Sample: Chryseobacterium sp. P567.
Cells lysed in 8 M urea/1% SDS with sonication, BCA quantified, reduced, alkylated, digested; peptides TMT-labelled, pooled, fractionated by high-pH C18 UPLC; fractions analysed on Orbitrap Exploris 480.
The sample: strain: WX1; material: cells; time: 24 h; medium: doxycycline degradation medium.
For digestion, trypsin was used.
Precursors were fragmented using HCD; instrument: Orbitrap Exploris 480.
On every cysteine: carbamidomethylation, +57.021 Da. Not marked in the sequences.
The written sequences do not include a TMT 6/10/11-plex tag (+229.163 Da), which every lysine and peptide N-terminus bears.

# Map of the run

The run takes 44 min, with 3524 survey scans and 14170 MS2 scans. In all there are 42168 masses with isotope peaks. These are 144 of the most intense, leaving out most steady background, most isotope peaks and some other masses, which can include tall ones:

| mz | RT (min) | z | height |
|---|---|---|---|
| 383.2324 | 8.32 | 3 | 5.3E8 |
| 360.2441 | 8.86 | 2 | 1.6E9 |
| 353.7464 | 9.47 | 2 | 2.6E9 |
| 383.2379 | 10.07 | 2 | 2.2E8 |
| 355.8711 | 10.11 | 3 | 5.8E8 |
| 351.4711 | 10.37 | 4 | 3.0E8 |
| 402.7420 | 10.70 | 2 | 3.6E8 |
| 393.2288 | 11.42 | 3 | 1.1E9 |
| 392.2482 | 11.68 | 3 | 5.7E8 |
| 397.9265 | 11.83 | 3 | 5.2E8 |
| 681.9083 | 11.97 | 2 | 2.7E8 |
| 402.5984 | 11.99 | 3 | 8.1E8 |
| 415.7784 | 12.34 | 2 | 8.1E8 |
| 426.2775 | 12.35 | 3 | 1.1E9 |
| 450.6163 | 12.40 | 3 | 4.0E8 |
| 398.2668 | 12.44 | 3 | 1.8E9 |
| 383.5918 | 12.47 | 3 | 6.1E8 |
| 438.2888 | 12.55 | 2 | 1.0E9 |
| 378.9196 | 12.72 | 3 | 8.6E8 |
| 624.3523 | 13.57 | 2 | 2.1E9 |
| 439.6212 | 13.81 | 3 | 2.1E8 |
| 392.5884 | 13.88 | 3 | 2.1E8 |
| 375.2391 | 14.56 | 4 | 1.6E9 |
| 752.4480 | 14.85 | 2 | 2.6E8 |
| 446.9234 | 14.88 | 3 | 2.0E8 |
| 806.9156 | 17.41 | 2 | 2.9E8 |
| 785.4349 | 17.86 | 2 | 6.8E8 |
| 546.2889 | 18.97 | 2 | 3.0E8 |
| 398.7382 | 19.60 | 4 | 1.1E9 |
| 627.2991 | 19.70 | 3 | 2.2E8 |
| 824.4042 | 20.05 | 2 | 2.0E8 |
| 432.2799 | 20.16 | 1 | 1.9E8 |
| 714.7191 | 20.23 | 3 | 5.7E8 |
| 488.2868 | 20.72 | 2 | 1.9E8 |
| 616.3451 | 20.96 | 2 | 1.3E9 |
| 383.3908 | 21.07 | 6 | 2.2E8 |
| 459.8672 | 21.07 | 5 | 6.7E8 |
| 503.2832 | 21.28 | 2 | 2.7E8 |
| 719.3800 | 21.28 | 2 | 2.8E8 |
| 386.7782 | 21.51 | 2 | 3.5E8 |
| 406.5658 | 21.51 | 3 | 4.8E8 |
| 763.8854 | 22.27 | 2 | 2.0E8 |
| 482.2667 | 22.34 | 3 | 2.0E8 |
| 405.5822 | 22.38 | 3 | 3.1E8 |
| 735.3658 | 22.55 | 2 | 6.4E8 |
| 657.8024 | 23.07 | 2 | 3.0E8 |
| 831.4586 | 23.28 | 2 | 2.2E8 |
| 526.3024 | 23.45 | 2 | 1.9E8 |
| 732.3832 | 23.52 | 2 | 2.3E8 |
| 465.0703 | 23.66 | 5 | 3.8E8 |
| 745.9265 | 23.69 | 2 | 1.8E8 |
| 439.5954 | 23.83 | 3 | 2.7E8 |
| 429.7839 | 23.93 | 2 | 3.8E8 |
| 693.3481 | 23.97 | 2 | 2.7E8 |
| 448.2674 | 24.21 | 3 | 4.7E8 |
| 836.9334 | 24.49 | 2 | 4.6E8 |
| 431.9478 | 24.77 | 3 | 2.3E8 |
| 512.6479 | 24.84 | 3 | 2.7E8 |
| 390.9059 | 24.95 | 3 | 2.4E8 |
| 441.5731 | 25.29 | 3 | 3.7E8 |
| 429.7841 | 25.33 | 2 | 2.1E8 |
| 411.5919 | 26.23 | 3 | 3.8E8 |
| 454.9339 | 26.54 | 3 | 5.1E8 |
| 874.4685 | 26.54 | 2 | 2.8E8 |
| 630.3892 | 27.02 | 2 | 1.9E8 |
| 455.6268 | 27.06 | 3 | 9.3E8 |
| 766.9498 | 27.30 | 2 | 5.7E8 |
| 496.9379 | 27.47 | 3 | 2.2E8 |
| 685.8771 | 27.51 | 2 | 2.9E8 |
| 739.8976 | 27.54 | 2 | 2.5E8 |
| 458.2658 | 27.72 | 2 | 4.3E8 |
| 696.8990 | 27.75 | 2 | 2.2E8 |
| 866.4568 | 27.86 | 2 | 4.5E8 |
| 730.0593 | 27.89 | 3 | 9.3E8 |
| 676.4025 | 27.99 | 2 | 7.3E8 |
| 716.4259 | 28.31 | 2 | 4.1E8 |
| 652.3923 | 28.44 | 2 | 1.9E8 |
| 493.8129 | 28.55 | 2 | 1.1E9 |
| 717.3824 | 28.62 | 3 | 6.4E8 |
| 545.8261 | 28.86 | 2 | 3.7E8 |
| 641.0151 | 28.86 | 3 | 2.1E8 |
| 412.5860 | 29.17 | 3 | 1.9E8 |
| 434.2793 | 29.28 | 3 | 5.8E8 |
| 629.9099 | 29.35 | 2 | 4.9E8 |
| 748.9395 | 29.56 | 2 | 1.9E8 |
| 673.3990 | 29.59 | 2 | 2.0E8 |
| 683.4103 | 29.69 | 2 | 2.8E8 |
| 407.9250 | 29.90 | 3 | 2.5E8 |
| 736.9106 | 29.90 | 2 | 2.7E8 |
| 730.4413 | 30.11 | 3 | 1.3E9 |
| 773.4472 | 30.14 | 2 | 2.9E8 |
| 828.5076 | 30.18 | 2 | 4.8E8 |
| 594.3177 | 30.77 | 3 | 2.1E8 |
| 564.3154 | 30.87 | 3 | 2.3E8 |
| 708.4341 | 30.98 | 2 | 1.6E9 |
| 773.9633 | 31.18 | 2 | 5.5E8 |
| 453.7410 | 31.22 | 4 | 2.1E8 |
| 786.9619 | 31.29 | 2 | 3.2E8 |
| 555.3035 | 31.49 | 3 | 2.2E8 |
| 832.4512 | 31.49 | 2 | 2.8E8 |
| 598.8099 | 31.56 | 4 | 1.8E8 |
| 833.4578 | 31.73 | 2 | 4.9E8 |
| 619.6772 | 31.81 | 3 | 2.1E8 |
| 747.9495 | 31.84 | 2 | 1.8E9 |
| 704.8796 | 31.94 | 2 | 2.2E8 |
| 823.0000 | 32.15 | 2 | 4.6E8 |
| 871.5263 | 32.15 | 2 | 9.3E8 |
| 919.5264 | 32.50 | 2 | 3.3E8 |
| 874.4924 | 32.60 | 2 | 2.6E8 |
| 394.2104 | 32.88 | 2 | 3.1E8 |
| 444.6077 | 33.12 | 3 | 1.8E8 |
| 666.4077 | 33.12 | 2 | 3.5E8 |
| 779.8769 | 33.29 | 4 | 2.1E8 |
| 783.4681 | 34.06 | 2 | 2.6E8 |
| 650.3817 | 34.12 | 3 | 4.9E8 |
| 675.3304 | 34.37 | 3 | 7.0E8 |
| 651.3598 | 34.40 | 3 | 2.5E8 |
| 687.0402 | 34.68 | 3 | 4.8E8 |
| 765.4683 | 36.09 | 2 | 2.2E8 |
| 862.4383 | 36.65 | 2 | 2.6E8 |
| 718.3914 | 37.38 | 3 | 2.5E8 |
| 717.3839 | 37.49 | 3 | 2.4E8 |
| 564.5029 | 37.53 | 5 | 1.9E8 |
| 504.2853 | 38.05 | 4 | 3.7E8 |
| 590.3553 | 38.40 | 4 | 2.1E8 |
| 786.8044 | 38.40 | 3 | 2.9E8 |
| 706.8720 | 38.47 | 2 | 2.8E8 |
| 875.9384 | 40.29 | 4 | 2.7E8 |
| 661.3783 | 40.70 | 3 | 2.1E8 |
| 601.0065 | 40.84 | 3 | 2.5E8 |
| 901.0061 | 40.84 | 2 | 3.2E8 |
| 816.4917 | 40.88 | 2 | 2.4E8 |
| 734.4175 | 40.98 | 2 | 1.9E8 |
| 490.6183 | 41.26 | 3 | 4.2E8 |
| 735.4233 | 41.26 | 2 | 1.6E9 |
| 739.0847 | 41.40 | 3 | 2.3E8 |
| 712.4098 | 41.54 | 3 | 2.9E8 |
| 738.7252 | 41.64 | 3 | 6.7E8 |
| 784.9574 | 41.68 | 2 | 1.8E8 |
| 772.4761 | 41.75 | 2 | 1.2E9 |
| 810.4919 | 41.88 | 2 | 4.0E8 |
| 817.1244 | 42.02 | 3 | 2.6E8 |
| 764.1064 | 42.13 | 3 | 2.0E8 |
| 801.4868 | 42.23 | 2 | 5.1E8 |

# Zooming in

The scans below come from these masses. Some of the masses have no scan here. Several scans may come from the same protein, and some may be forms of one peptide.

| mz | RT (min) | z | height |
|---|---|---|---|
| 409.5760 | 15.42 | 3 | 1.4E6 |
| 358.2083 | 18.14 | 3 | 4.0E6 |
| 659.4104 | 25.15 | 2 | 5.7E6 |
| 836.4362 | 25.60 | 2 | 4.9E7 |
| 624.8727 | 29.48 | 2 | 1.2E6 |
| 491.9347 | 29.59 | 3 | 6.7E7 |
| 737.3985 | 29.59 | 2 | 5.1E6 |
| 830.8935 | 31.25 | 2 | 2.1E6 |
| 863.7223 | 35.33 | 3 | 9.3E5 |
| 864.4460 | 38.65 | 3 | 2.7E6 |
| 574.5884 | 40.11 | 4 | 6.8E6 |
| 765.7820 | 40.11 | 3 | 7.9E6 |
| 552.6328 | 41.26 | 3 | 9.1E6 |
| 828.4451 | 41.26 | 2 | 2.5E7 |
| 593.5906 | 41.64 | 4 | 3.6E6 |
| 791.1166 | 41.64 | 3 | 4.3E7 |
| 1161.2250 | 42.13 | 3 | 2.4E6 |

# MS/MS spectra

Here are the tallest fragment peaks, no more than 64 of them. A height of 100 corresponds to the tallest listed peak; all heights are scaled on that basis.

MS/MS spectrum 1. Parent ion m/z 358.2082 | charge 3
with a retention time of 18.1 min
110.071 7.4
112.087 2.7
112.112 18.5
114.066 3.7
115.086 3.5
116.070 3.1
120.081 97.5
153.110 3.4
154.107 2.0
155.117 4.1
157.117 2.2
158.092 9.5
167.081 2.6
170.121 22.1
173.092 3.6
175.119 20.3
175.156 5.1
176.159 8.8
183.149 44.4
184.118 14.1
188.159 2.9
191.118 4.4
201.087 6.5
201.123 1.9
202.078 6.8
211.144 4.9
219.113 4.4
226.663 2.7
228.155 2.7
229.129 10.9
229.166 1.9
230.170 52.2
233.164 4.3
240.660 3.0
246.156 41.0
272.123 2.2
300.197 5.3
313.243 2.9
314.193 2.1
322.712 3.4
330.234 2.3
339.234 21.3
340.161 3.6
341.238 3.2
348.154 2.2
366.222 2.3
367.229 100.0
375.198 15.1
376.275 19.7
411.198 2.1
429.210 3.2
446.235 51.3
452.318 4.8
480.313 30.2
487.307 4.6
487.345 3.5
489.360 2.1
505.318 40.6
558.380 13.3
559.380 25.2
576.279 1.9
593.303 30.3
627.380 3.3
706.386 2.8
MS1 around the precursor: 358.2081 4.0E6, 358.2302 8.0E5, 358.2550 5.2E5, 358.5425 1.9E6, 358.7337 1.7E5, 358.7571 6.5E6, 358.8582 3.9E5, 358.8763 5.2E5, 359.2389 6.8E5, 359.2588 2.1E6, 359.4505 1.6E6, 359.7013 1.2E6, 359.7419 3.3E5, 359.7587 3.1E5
Interpretation: HLFAEAR (firm)
Annotation:
175.119 y1 +R
246.156 y2 +A
375.198 y3 +E
446.235 y4 +A
593.303 y5 +F
706.386 y6 +L
367.229 b1 +H
184.118 b1++
480.313 b2 +L
240.660 b2++
627.380 b3 +F
314.193 b3++
158.092 y1-NH3
229.129 y2-NH3
429.210 y4-NH3
576.279 y5-NH3
339.234 a1
452.318 a2
173.092 int. AE-CO
191.118 int. FA-CO
201.087 int. AE
219.113 int. FA
272.123 int. AEA
348.154 int. FAE
110.071 imm H
112.087 imm R-NH3
120.081 imm F
230.170 whole tag

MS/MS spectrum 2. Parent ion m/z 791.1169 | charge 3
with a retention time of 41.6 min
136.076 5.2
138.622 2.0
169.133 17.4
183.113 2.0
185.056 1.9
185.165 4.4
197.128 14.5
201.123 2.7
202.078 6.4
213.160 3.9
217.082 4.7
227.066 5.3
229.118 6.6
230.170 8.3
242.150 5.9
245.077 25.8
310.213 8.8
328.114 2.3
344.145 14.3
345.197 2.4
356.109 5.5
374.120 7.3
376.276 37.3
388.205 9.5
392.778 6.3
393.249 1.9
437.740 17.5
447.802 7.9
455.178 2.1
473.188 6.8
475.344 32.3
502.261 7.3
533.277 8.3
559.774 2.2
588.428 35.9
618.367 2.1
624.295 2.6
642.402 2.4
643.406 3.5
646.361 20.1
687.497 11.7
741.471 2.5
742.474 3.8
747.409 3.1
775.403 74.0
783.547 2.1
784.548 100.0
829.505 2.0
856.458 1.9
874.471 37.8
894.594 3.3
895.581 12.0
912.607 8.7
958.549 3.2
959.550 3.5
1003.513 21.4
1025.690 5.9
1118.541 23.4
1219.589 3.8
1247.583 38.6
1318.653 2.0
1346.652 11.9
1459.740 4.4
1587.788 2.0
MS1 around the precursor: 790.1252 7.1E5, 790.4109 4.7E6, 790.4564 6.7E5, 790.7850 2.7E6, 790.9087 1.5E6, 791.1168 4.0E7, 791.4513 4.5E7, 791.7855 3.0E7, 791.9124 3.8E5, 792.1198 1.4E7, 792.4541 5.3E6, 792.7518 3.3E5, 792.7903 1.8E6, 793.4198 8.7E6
Interpretation: DSTLEVEDEVLQPVLVK (firm)
Annotation:
376.276 y1 +K
475.344 y2 +V
588.428 y3 +L
687.497 y4 +V
784.548 y5 +P
392.778 y5++
912.607 y6 +Q
1025.690 y7 +L
345.197 b1 +D
533.277 b3 +ST
646.361 b4 +L
775.403 b5 +E
874.471 b6 +V
1003.513 b7 +E
1118.541 b8 +D
1247.583 b9 +E
1346.652 b10 +V
1459.740 b11 +L
1587.788 b12 +Q
895.581 y6-NH3
856.458 b6-H2O
618.367 a4
747.409 a5
1219.589 a9
1318.653 a10
169.133 int. PV-CO
185.165 int. VL-CO
197.128 int. PV
201.123 int. EV-CO
213.160 int. VL
217.082 int. ED-CO
227.066 int. ED-H2O
229.118 int. EV
242.150 int. LQ
245.077 int. ED
310.213 int. PVL
344.145 int. VED
356.109 int. EDE-H2O
374.120 int. EDE
473.188 int. EVED
230.170 whole tag

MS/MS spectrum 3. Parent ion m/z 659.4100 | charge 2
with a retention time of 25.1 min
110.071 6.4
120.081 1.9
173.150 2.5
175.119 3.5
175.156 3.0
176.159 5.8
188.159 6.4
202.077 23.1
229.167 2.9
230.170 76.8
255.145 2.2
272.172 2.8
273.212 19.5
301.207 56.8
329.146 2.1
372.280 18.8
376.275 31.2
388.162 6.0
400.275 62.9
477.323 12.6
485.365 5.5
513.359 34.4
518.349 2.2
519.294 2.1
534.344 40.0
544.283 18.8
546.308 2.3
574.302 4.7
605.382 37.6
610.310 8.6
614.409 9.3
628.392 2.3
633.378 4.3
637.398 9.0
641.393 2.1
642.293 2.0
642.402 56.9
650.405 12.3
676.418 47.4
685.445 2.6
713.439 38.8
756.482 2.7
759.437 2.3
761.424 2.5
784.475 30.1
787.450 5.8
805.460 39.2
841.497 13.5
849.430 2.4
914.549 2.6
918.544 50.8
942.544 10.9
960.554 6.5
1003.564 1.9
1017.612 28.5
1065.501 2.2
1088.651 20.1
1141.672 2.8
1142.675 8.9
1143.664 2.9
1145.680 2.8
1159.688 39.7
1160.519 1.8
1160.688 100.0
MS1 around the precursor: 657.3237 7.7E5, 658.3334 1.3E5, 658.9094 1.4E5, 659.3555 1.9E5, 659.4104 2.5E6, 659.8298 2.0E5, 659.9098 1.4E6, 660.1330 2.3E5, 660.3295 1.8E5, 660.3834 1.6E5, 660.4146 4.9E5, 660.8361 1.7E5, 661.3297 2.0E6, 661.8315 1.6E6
Interpretation: AVLEAAGTK (firm)
Annotation:
376.275 y1 +K
477.323 y2 +T
534.344 y3 +G
605.382 y4 +A
676.418 y5 +A
805.460 y6 +E
918.544 y7 +L
1017.612 y8 +V
301.207 b1 +A
400.275 b2 +V
513.359 b3 +L
642.402 b4 +E
713.439 b5 +A
784.475 b6 +A
841.497 b7 +G
942.544 b8 +T
787.450 y6-H2O
273.212 a1
372.280 a2
485.365 a3
614.409 a4
685.445 a5
756.482 a6
914.549 a8
650.405 precursor-H2O++
329.146 int. EAAG
230.170 whole tag

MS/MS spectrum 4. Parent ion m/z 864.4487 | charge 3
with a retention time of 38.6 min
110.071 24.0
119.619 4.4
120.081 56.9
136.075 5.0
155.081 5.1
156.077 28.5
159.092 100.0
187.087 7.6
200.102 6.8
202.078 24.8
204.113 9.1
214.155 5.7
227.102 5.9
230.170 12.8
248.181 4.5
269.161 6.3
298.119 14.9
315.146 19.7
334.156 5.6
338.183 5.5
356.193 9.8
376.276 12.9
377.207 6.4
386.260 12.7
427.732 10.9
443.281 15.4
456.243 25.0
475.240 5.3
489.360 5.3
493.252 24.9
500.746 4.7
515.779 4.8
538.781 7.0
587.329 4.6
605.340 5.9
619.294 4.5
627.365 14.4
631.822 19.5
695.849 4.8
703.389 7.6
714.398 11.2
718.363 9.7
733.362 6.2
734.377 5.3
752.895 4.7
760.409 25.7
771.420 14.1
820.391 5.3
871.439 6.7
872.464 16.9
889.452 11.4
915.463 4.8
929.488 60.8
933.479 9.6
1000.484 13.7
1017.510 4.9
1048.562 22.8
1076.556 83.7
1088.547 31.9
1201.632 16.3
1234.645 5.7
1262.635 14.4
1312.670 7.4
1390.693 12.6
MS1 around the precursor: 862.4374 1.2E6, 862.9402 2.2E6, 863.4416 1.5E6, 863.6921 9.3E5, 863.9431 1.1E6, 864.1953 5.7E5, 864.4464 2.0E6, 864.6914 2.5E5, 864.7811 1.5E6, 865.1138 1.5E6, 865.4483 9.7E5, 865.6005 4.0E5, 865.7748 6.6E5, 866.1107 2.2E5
Interpretation: GVGPSSGTGFWQIAQEGPIHSLH (firm)
Annotation:
156.077 y1 +H
269.161 y2 +L
356.193 y3 +S
493.252 y4 +H
703.389 y6 +PI
760.409 y7 +G
889.452 y8 +E
1017.510 y9 +Q
1088.547 y10 +A
1201.632 y11 +I
386.260 b2 +GV
443.281 b3 +G
627.365 b5 +PS
714.398 b6 +S
771.420 b7 +G
872.464 b8 +T
929.488 b9 +G
1076.556 b10 +F
1262.635 b11 +W
1390.693 b12 +Q
338.183 y3-H2O
475.240 y4-H2O
871.439 y8-H2O
1000.484 y9-NH3
500.746 y9-NH3++
1312.670 y12-NH3
1048.562 a10
1234.645 a11
155.081 int. GP
200.102 int. AQ
315.146 int. WQ
334.156 int. FW
110.071 imm H
120.081 imm F
159.092 imm W
230.170 whole tag

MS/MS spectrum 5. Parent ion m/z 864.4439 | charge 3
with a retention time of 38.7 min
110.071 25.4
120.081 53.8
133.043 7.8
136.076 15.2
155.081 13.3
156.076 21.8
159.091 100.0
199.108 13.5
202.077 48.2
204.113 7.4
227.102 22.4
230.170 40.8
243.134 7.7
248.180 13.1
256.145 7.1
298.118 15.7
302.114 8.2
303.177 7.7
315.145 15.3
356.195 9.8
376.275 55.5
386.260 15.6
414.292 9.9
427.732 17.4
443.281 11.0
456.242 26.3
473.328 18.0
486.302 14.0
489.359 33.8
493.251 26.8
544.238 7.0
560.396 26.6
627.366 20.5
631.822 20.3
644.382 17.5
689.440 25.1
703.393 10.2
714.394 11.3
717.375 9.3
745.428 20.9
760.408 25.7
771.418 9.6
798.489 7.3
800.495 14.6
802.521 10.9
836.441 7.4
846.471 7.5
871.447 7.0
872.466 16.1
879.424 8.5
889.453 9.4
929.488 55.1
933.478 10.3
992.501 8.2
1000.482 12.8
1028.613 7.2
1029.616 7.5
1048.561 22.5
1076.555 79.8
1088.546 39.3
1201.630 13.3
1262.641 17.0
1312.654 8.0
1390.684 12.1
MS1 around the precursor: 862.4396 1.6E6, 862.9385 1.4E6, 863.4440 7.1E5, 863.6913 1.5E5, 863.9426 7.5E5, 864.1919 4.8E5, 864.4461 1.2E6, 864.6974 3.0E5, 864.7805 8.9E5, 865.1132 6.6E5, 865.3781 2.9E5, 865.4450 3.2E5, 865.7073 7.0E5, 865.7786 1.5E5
The same precursor as scan 4 and at about the same time. Shared peaks include scan 4's y1, y3, y4, y6, y7, y8, y10 and y11.
Interpretation: GVGPSSGTGFWQIAQEGPIHSLH (firm)
Annotation:
156.076 y1 +H
356.195 y3 +SL
493.251 y4 +H
703.393 y6 +PI
760.408 y7 +G
889.453 y8 +E
1088.546 y10 +AQ
1201.630 y11 +I
386.260 b2 +GV
443.281 b3 +G
627.366 b5 +PS
714.394 b6 +S
771.418 b7 +G
872.466 b8 +T
929.488 b9 +G
1076.555 b10 +F
1262.641 b11 +W
1390.684 b12 +Q
871.447 y8-H2O
1000.482 y9-NH3
1312.654 y12-NH3
1048.561 a10
155.081 int. GP
315.145 int. WQ
110.071 imm H
120.081 imm F
159.091 imm W
230.170 whole tag

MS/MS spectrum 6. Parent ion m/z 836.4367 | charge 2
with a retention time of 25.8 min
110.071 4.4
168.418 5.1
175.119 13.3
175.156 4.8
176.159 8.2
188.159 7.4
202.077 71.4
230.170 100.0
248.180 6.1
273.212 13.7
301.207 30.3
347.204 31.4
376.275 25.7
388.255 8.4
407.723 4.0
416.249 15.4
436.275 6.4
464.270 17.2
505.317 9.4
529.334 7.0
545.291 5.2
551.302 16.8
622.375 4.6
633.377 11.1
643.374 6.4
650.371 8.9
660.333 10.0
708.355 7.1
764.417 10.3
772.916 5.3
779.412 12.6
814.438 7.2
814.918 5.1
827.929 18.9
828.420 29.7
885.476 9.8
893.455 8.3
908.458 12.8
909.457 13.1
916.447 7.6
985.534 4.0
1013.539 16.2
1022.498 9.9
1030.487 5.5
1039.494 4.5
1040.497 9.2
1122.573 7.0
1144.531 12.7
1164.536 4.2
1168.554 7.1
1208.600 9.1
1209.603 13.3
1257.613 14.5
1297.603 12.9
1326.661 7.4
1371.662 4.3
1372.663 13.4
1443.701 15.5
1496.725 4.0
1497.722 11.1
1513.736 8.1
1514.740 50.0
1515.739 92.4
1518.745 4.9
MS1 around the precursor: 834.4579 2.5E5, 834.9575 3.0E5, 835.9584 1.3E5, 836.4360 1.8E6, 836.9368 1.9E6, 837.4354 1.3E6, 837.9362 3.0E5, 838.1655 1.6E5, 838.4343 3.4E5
Interpretation: AYSVEEMQEK (firm)
Annotation:
376.275 y1 +K
505.317 y2 +E
633.377 y3 +Q
764.417 y4 +M
893.455 y5 +E
1022.498 y6 +E
1208.600 y8 +SV
1371.662 y9 +Y
301.207 b1 +A
464.270 b2 +Y
551.302 b3 +S
650.371 b4 +V
779.412 b5 +E
908.458 b6 +E
1039.494 b7 +M
273.212 a1
436.275 a2
622.375 a4
827.929 precursor-NH3++
230.170 whole tag
909.457 b6 iso1
1209.603 y8 iso1

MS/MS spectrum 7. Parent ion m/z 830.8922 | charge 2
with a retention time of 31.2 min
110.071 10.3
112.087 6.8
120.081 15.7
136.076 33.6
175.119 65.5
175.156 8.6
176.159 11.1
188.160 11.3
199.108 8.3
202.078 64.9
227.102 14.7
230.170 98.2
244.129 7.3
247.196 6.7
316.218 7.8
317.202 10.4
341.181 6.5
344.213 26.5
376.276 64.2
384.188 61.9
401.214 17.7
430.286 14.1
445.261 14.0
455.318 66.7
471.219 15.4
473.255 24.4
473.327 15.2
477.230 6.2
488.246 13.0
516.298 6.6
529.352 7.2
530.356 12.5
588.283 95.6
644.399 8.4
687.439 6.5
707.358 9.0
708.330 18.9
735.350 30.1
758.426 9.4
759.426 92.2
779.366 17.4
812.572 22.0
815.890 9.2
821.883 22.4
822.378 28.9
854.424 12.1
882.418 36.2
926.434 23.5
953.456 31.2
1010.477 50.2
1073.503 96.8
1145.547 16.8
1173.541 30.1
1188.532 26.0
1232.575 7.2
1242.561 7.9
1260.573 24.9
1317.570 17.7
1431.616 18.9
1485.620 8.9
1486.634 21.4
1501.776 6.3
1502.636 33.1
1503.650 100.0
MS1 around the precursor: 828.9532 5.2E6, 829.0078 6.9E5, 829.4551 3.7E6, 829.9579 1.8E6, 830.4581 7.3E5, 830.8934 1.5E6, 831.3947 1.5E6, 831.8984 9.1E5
Interpretation: NEDFFAGYSPER (firm)
Annotation:
175.119 y1 +R
401.214 y3 +PE
488.246 y4 +S
708.330 y6 +GY
779.366 y7 +A
926.434 y8 +F
1073.503 y9 +F
1188.532 y10 +D
1317.570 y11 +E
344.213 b1 +N
473.255 b2 +E
588.283 b3 +D
735.350 b4 +F
882.418 b5 +F
953.456 b6 +A
1010.477 b7 +G
1173.541 b8 +Y
1260.573 b9 +S
384.188 y3-NH3
471.219 y4-NH3
1242.561 b9-H2O
316.218 a1
445.261 a2
707.358 a4
854.424 a5
1145.547 a8
1232.575 a9
821.883 precursor-H2O++
822.378 precursor-NH3++
199.108 int. PE-CO
227.102 int. PE
112.087 imm R-NH3
120.081 imm F
136.076 imm Y
230.170 whole tag

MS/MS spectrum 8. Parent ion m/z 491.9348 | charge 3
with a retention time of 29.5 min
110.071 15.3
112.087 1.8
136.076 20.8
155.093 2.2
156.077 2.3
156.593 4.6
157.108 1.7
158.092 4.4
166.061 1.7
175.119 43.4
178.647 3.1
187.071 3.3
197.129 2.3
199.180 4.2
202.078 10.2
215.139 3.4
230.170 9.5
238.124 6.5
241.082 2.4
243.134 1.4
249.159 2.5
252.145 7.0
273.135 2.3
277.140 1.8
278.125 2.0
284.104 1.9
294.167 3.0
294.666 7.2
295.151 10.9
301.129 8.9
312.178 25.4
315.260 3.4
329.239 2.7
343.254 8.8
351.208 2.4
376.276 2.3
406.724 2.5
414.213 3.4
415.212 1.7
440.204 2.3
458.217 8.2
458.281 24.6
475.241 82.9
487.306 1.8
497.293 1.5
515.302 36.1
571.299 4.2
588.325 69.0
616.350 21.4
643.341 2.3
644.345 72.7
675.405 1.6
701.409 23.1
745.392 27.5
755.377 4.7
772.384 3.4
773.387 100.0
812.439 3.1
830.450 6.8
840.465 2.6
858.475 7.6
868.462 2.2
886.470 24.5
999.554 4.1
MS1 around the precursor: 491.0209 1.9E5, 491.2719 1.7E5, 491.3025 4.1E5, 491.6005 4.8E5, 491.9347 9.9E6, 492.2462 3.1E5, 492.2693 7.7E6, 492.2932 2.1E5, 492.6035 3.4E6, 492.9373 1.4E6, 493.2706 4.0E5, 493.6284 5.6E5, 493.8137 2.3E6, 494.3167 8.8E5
Interpretation: LDGEELLYHR (firm)
Annotation:
175.119 y1 +R
312.178 y2 +H
156.593 y2++
475.241 y3 +Y
238.124 y3++
588.325 y4 +L
294.666 y4++
701.409 y5 +L
351.208 y5++
830.450 y6 +E
343.254 b1 +L
458.281 b2 +D
515.302 b3 +G
644.345 b4 +E
773.387 b5 +E
886.470 b6 +L
999.554 b7 +L
157.108 y1-H2O
158.092 y1-NH3
294.167 y2-H2O
295.151 y2-NH3
458.217 y3-NH3
571.299 y4-NH3
812.439 y6-H2O
406.724 y6-H2O++
497.293 b3-H2O
755.377 b5-H2O
868.462 b6-H2O
315.260 a1
487.306 a3
616.350 a4
745.392 a5
858.475 a6
187.071 int. GE
215.139 int. EL-CO
243.134 int. EL
273.135 int. YH-CO
301.129 int. YH
414.213 int. LYH
110.071 imm H
112.087 imm R-NH3
136.076 imm Y
230.170 whole tag

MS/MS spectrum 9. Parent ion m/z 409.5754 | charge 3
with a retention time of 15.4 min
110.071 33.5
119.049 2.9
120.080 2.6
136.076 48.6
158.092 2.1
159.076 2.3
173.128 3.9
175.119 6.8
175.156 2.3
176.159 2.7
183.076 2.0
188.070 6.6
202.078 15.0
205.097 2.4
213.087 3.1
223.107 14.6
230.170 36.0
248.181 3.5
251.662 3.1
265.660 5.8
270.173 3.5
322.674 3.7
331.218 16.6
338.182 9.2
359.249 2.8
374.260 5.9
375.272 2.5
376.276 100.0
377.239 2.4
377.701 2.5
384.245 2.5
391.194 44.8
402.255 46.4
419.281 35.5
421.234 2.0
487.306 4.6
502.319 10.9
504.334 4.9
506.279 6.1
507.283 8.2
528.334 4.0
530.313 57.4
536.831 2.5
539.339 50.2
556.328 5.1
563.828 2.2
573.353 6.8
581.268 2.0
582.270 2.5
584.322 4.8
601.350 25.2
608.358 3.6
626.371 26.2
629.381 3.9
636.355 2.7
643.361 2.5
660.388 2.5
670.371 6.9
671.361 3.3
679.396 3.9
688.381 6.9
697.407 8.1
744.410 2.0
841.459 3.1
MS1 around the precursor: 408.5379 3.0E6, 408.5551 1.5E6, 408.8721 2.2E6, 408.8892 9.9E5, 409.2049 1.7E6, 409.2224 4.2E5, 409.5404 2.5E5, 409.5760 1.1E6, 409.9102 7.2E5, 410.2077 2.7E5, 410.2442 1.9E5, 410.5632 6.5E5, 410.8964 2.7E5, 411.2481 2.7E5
Interpretation: TAQASYK (firm)
Annotation:
376.276 y1 +K
539.339 y2 +Y
270.173 y2++
626.371 y3 +S
697.407 y4 +A
331.218 b1 +T
402.255 b2 +A
530.313 b3 +Q
601.350 b4 +A
688.381 b5 +S
359.249 y1-NH3
608.358 y3-H2O
679.396 y4-H2O
384.245 b2-H2O
584.322 b4-NH3
670.371 b5-H2O
671.361 b5-NH3
374.260 a2
502.319 a3
573.353 a4
660.388 a5
159.076 int. AS
136.076 imm Y
230.170 whole tag

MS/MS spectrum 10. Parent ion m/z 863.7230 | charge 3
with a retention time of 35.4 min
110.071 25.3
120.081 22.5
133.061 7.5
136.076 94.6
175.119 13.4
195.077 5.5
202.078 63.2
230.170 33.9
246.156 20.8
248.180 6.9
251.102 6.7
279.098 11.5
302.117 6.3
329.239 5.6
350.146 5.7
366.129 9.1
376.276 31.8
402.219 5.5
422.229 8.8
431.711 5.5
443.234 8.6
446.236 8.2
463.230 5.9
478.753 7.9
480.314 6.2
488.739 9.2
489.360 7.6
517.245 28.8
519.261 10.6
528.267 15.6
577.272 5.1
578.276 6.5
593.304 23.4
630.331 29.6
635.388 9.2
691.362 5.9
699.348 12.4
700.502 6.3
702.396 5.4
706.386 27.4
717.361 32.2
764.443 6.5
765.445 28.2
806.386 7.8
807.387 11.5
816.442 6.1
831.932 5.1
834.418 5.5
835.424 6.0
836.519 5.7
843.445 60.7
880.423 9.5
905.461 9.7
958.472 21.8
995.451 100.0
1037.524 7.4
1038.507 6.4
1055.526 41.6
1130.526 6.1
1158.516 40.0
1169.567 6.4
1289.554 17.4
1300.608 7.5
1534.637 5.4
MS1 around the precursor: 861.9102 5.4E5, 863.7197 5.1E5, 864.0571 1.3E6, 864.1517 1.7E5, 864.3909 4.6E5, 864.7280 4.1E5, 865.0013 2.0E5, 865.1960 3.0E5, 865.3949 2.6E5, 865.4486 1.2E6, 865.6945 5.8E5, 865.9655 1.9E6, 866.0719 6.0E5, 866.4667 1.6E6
Compared with scan 1, this peptide measures about 1516.54 Da heavier. The peaks in common include that scan's y1, y2, y4, y5 and y6.
Interpretation: GDDISYDYMMNPN(deam)HLFAEAR (firm)
Annotation:
175.119 y1 +R
246.156 y2 +A
446.236 y4 +AE
593.304 y5 +F
706.386 y6 +L
843.445 y7 +H
422.229 y7++
958.472 y8 +N(deam)
1055.526 y9 +P
528.267 y9++
1169.567 y10 +N
1300.608 y11 +M
402.219 b2 +GD
517.245 b3 +D
630.331 b4 +I
717.361 b5 +S
880.423 b6 +Y
995.451 b7 +D
1158.516 b8 +Y
1289.554 b9 +M
1534.637 b11 +MN
1037.524 y9-H2O
1038.507 y9-NH3
519.261 y9-H2O++
699.348 b5-H2O
1130.526 a8
251.102 int. SY
279.098 int. YD
350.146 int. PN(deam)H
366.129 int. SYD
463.230 int. PN(deam)HL
110.071 imm H
120.081 imm F
136.076 imm Y
230.170 whole tag

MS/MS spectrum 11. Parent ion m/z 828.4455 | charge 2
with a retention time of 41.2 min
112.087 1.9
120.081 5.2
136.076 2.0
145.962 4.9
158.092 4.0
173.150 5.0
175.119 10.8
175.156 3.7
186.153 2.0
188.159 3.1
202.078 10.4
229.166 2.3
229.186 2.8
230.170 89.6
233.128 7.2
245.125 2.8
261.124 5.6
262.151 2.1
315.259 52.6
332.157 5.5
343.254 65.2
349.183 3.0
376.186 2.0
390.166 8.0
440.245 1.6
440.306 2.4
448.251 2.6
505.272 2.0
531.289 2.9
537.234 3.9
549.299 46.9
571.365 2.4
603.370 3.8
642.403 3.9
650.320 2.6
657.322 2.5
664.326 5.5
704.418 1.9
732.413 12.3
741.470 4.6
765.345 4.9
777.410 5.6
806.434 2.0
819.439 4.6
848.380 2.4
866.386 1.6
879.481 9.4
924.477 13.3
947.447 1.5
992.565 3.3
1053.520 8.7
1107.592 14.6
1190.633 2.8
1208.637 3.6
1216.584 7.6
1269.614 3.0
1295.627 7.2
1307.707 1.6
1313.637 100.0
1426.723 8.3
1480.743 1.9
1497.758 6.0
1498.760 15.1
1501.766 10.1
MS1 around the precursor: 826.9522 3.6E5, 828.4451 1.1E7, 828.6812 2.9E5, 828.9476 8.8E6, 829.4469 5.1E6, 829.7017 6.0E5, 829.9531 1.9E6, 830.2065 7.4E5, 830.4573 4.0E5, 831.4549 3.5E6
Interpretation: LPYEFLDTVSSR (firm)
Annotation:
175.119 y1 +R
262.151 y2 +S
349.183 y3 +S
448.251 y4 +V
549.299 y5 +T
664.326 y6 +D
777.410 y7 +L
924.477 y8 +F
1053.520 y9 +E
1216.584 y10 +Y
1313.637 y11 +P
657.322 y11++
343.254 b1 +L
440.306 b2 +P
603.370 b3 +Y
732.413 b4 +E
879.481 b5 +F
992.565 b6 +L
1107.592 b7 +D
1208.637 b8 +T
1307.707 b9 +V
158.092 y1-NH3
245.125 y2-NH3
332.157 y3-NH3
531.289 y5-H2O
1295.627 y11-H2O
1190.633 b8-H2O
315.259 a1
704.418 a4
819.439 precursor-H2O++
233.128 int. PY-CO
261.124 int. PY
376.186 int. FLD
390.166 int. PYE
537.234 int. PYEF
650.320 int. PYEFL
765.345 int. PYEFLD
112.087 imm R-NH3
120.081 imm F
136.076 imm Y
230.170 whole tag

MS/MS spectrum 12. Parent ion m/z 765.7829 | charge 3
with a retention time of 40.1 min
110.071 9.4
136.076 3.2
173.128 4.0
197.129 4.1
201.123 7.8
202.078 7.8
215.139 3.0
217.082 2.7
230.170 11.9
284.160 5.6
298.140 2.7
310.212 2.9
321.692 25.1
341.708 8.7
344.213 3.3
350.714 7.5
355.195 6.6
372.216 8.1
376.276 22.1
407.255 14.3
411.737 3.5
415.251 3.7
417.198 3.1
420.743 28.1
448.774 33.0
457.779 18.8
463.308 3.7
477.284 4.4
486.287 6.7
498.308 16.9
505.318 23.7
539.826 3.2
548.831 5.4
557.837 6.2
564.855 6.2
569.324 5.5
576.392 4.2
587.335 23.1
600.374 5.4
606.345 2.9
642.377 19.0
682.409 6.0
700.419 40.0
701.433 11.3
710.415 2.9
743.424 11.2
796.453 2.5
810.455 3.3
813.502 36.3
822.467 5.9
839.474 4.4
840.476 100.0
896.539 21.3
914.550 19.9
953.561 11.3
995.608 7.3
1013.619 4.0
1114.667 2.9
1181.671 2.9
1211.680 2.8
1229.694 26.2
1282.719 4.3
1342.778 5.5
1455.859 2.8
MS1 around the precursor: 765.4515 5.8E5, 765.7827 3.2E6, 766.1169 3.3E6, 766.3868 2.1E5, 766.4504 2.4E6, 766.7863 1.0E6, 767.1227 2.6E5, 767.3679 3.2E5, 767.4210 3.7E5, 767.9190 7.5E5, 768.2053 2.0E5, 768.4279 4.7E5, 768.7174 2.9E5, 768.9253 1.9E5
Interpretation: NAATILTVTDIIPTHEK (firm)
Annotation:
376.276 y1 +K
505.318 y2 +E
642.377 y3 +H
321.692 y3++
743.424 y4 +T
372.216 y4++
840.476 y5 +P
420.743 y5++
953.561 y6 +I
477.284 y6++
1181.671 y8 +DI
1282.719 y9 +T
344.213 b1 +N
415.251 b2 +A
486.287 b3 +A
587.335 b4 +T
700.419 b5 +I
813.502 b6 +L
914.550 b7 +T
1013.619 b8 +V
1114.667 b9 +T
1229.694 b10 +D
1342.778 b11 +I
1455.859 b12 +I
822.467 y5-H2O
411.737 y5-H2O++
569.324 b4-H2O
682.409 b5-H2O
896.539 b7-H2O
995.608 b8-H2O
1211.680 b10-H2O
173.128 int. TV-CO
197.129 int. TI-H2O
201.123 int. TV
215.139 int. TI
217.082 int. TD
417.198 int. TVTD
110.071 imm H
230.170 whole tag

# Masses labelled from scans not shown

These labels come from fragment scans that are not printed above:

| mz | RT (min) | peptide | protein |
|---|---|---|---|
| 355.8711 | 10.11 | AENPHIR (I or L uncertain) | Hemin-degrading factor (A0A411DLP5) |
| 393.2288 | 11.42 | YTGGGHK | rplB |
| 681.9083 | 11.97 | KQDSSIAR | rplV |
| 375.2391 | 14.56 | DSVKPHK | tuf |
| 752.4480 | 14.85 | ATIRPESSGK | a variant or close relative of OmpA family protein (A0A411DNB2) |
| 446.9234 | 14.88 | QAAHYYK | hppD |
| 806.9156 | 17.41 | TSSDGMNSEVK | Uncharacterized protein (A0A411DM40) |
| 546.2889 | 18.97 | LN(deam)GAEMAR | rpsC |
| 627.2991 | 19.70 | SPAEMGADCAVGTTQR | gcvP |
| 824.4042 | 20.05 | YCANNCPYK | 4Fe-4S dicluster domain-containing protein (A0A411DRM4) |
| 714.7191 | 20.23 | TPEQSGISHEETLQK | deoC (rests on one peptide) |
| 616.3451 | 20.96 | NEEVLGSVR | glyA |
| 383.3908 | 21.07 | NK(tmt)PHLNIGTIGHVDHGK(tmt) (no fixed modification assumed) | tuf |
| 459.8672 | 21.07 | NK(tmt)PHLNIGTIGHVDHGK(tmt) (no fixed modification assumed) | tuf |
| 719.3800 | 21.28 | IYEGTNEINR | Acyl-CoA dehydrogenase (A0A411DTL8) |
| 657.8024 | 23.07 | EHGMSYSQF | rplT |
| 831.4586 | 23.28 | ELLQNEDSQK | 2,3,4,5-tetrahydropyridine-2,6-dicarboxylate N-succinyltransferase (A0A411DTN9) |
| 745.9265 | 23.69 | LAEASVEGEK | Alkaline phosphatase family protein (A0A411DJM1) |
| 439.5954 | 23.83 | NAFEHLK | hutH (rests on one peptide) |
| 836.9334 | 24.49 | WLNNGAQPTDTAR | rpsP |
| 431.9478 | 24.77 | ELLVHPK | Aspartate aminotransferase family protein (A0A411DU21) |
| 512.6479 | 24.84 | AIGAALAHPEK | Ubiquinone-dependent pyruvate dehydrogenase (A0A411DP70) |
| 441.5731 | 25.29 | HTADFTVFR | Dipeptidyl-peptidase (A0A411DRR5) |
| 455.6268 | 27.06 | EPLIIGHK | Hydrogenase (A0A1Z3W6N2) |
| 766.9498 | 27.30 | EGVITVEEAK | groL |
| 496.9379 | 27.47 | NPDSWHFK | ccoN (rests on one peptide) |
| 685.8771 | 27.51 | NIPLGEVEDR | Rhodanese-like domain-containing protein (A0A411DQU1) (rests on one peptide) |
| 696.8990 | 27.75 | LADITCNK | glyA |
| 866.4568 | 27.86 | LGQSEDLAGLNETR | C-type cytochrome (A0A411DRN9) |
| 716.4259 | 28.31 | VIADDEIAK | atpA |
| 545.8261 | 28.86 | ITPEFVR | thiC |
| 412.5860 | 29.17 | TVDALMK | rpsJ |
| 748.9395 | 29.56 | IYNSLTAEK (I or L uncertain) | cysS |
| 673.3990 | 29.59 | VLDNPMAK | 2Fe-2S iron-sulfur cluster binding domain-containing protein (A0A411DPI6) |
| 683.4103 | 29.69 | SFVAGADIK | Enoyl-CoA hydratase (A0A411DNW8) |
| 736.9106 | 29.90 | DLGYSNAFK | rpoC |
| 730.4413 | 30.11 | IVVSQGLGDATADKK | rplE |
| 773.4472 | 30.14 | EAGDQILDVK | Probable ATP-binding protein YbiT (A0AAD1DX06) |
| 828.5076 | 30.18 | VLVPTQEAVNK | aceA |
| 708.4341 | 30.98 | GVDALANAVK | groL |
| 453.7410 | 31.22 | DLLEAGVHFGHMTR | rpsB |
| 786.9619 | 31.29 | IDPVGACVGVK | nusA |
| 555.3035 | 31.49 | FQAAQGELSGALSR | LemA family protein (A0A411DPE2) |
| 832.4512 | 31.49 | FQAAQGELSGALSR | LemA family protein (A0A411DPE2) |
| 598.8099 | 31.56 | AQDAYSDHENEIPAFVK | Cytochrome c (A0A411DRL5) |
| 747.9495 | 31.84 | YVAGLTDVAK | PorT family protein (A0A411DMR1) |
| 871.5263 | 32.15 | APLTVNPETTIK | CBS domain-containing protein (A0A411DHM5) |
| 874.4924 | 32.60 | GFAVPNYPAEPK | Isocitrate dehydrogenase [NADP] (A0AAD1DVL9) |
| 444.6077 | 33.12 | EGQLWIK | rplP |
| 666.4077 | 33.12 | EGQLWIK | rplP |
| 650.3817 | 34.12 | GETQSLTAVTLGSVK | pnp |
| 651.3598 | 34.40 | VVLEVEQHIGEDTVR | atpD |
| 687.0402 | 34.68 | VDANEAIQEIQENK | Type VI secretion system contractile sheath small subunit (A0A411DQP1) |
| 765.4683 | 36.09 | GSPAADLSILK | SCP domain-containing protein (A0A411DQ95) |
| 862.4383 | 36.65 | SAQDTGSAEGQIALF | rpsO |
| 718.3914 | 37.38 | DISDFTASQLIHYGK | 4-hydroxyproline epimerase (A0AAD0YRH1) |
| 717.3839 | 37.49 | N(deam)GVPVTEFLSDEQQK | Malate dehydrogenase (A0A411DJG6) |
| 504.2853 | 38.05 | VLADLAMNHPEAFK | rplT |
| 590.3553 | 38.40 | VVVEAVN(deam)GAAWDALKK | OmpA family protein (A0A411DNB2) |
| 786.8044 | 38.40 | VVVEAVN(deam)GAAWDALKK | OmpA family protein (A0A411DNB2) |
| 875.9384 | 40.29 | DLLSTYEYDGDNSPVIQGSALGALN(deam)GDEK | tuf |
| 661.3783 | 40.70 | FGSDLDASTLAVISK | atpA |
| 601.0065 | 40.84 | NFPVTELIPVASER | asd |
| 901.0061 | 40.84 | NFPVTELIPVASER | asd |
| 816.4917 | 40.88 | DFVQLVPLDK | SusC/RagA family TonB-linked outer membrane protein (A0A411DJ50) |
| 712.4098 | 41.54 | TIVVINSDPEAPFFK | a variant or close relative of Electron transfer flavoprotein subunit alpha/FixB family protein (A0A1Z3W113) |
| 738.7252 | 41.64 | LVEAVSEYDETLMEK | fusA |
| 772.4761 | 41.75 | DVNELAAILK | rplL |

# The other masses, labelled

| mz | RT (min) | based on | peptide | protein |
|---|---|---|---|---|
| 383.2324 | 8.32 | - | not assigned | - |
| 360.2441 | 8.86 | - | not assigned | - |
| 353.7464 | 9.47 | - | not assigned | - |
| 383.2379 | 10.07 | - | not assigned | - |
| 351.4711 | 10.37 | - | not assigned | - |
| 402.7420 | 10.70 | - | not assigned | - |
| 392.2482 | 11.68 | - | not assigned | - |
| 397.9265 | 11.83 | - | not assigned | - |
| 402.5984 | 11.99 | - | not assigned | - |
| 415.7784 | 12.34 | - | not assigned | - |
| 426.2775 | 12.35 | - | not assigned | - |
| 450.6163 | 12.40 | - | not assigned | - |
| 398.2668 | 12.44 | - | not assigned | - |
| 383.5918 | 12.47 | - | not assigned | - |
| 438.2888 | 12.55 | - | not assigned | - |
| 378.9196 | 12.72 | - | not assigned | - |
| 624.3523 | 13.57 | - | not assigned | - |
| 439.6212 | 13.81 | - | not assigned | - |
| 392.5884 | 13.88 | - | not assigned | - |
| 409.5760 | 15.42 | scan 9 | TAQASYK | Efflux RND transporter periplasmic adaptor subunit (A0A411DRV0) |
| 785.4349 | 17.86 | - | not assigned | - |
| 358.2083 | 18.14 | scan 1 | HLFAEAR | Uncharacterized protein (A0A411DQI2) |
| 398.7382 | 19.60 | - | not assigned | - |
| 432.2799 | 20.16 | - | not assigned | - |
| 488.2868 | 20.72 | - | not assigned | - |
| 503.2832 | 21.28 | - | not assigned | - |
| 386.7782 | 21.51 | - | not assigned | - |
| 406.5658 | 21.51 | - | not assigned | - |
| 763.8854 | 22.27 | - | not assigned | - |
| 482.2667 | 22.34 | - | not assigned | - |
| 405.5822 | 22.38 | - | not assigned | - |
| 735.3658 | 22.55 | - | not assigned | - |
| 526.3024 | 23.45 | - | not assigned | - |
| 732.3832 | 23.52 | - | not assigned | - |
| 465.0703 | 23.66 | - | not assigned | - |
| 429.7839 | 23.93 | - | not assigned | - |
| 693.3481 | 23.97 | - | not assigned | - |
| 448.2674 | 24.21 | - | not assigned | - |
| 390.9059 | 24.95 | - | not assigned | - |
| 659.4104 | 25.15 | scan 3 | AVLEAAGTK | Nucleotide sugar dehydrogenase (A0A411DQT2) |
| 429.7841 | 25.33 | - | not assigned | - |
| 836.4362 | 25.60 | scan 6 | AYSVEEMQEK | Uncharacterized protein (A0A411DQI2) |
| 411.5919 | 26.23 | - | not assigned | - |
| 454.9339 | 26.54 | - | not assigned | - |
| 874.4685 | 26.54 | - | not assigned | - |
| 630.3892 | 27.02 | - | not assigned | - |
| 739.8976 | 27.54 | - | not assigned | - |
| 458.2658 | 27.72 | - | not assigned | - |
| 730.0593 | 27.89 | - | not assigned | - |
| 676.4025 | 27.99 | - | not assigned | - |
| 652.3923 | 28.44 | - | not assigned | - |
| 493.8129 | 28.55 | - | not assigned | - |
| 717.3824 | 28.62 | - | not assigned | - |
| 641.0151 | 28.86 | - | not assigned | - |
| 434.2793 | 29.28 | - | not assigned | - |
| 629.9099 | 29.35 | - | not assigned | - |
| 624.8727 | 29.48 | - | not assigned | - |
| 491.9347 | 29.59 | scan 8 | LDGEELLYHR | hutG |
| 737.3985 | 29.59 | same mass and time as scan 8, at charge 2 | LDGEELLYHR | hutG |
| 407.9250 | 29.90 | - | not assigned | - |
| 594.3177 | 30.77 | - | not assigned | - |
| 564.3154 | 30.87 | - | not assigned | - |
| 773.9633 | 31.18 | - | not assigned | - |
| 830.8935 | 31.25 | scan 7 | NEDFFAGYSPER | Nucleotide sugar dehydrogenase (A0A411DQT2) |
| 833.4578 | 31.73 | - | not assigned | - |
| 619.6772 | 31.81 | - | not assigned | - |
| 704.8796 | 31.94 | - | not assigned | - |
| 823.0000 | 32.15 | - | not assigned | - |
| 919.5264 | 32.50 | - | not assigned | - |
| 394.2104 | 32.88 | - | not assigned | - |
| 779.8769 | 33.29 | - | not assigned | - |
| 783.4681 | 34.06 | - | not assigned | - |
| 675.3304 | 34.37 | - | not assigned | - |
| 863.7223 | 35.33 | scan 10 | GDDISYDYMMNPN(deam)HLFAEAR | Uncharacterized protein (A0A411DQI2) |
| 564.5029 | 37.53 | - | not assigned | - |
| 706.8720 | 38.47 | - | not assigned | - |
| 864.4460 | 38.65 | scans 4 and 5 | GVGPSSGTGFWQIAQEGPIHSLH | hutG |
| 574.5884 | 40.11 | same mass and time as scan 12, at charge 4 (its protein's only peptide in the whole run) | NAATILTVTDIIPTHEK | deoD (rests on one peptide) |
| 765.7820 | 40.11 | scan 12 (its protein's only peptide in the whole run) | NAATILTVTDIIPTHEK | deoD (rests on one peptide) |
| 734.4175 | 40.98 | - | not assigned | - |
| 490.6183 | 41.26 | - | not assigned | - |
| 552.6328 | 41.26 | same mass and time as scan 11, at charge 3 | LPYEFLDTVSSR | guaA |
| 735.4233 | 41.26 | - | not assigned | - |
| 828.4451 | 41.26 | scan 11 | LPYEFLDTVSSR | guaA |
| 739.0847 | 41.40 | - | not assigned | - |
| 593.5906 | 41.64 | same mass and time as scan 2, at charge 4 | DSTLEVEDEVLQPVLVK | Nucleotide sugar dehydrogenase (A0A411DQT2) |
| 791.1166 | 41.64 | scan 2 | DSTLEVEDEVLQPVLVK | Nucleotide sugar dehydrogenase (A0A411DQT2) |
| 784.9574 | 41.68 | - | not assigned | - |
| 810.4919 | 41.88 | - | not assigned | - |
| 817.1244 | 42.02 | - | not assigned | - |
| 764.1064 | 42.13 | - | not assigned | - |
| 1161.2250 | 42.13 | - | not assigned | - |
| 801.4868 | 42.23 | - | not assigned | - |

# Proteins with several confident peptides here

- Scans 1, 6 and 10: 3 peptides of Uncharacterized protein (EU348_16240, A0A411DQI2, Chryseobacterium indologenes). These scans cover residues 113-122 and 470-489 of its 584 residues.
- Scans 2, 3 and 7: 3 peptides of Nucleotide sugar dehydrogenase (EU348_16750, A0A411DQT2, Chryseobacterium indologenes). These scans cover residues 47-63, 153-164 and 247-255 of its 431 residues.
- Scans 4, 5 and 8: 2 peptides of Formimidoylglutamase (hutG, A0A411DI23, Chryseobacterium indologenes). These scans cover residues 7-16 and 155-177 of its 304 residues.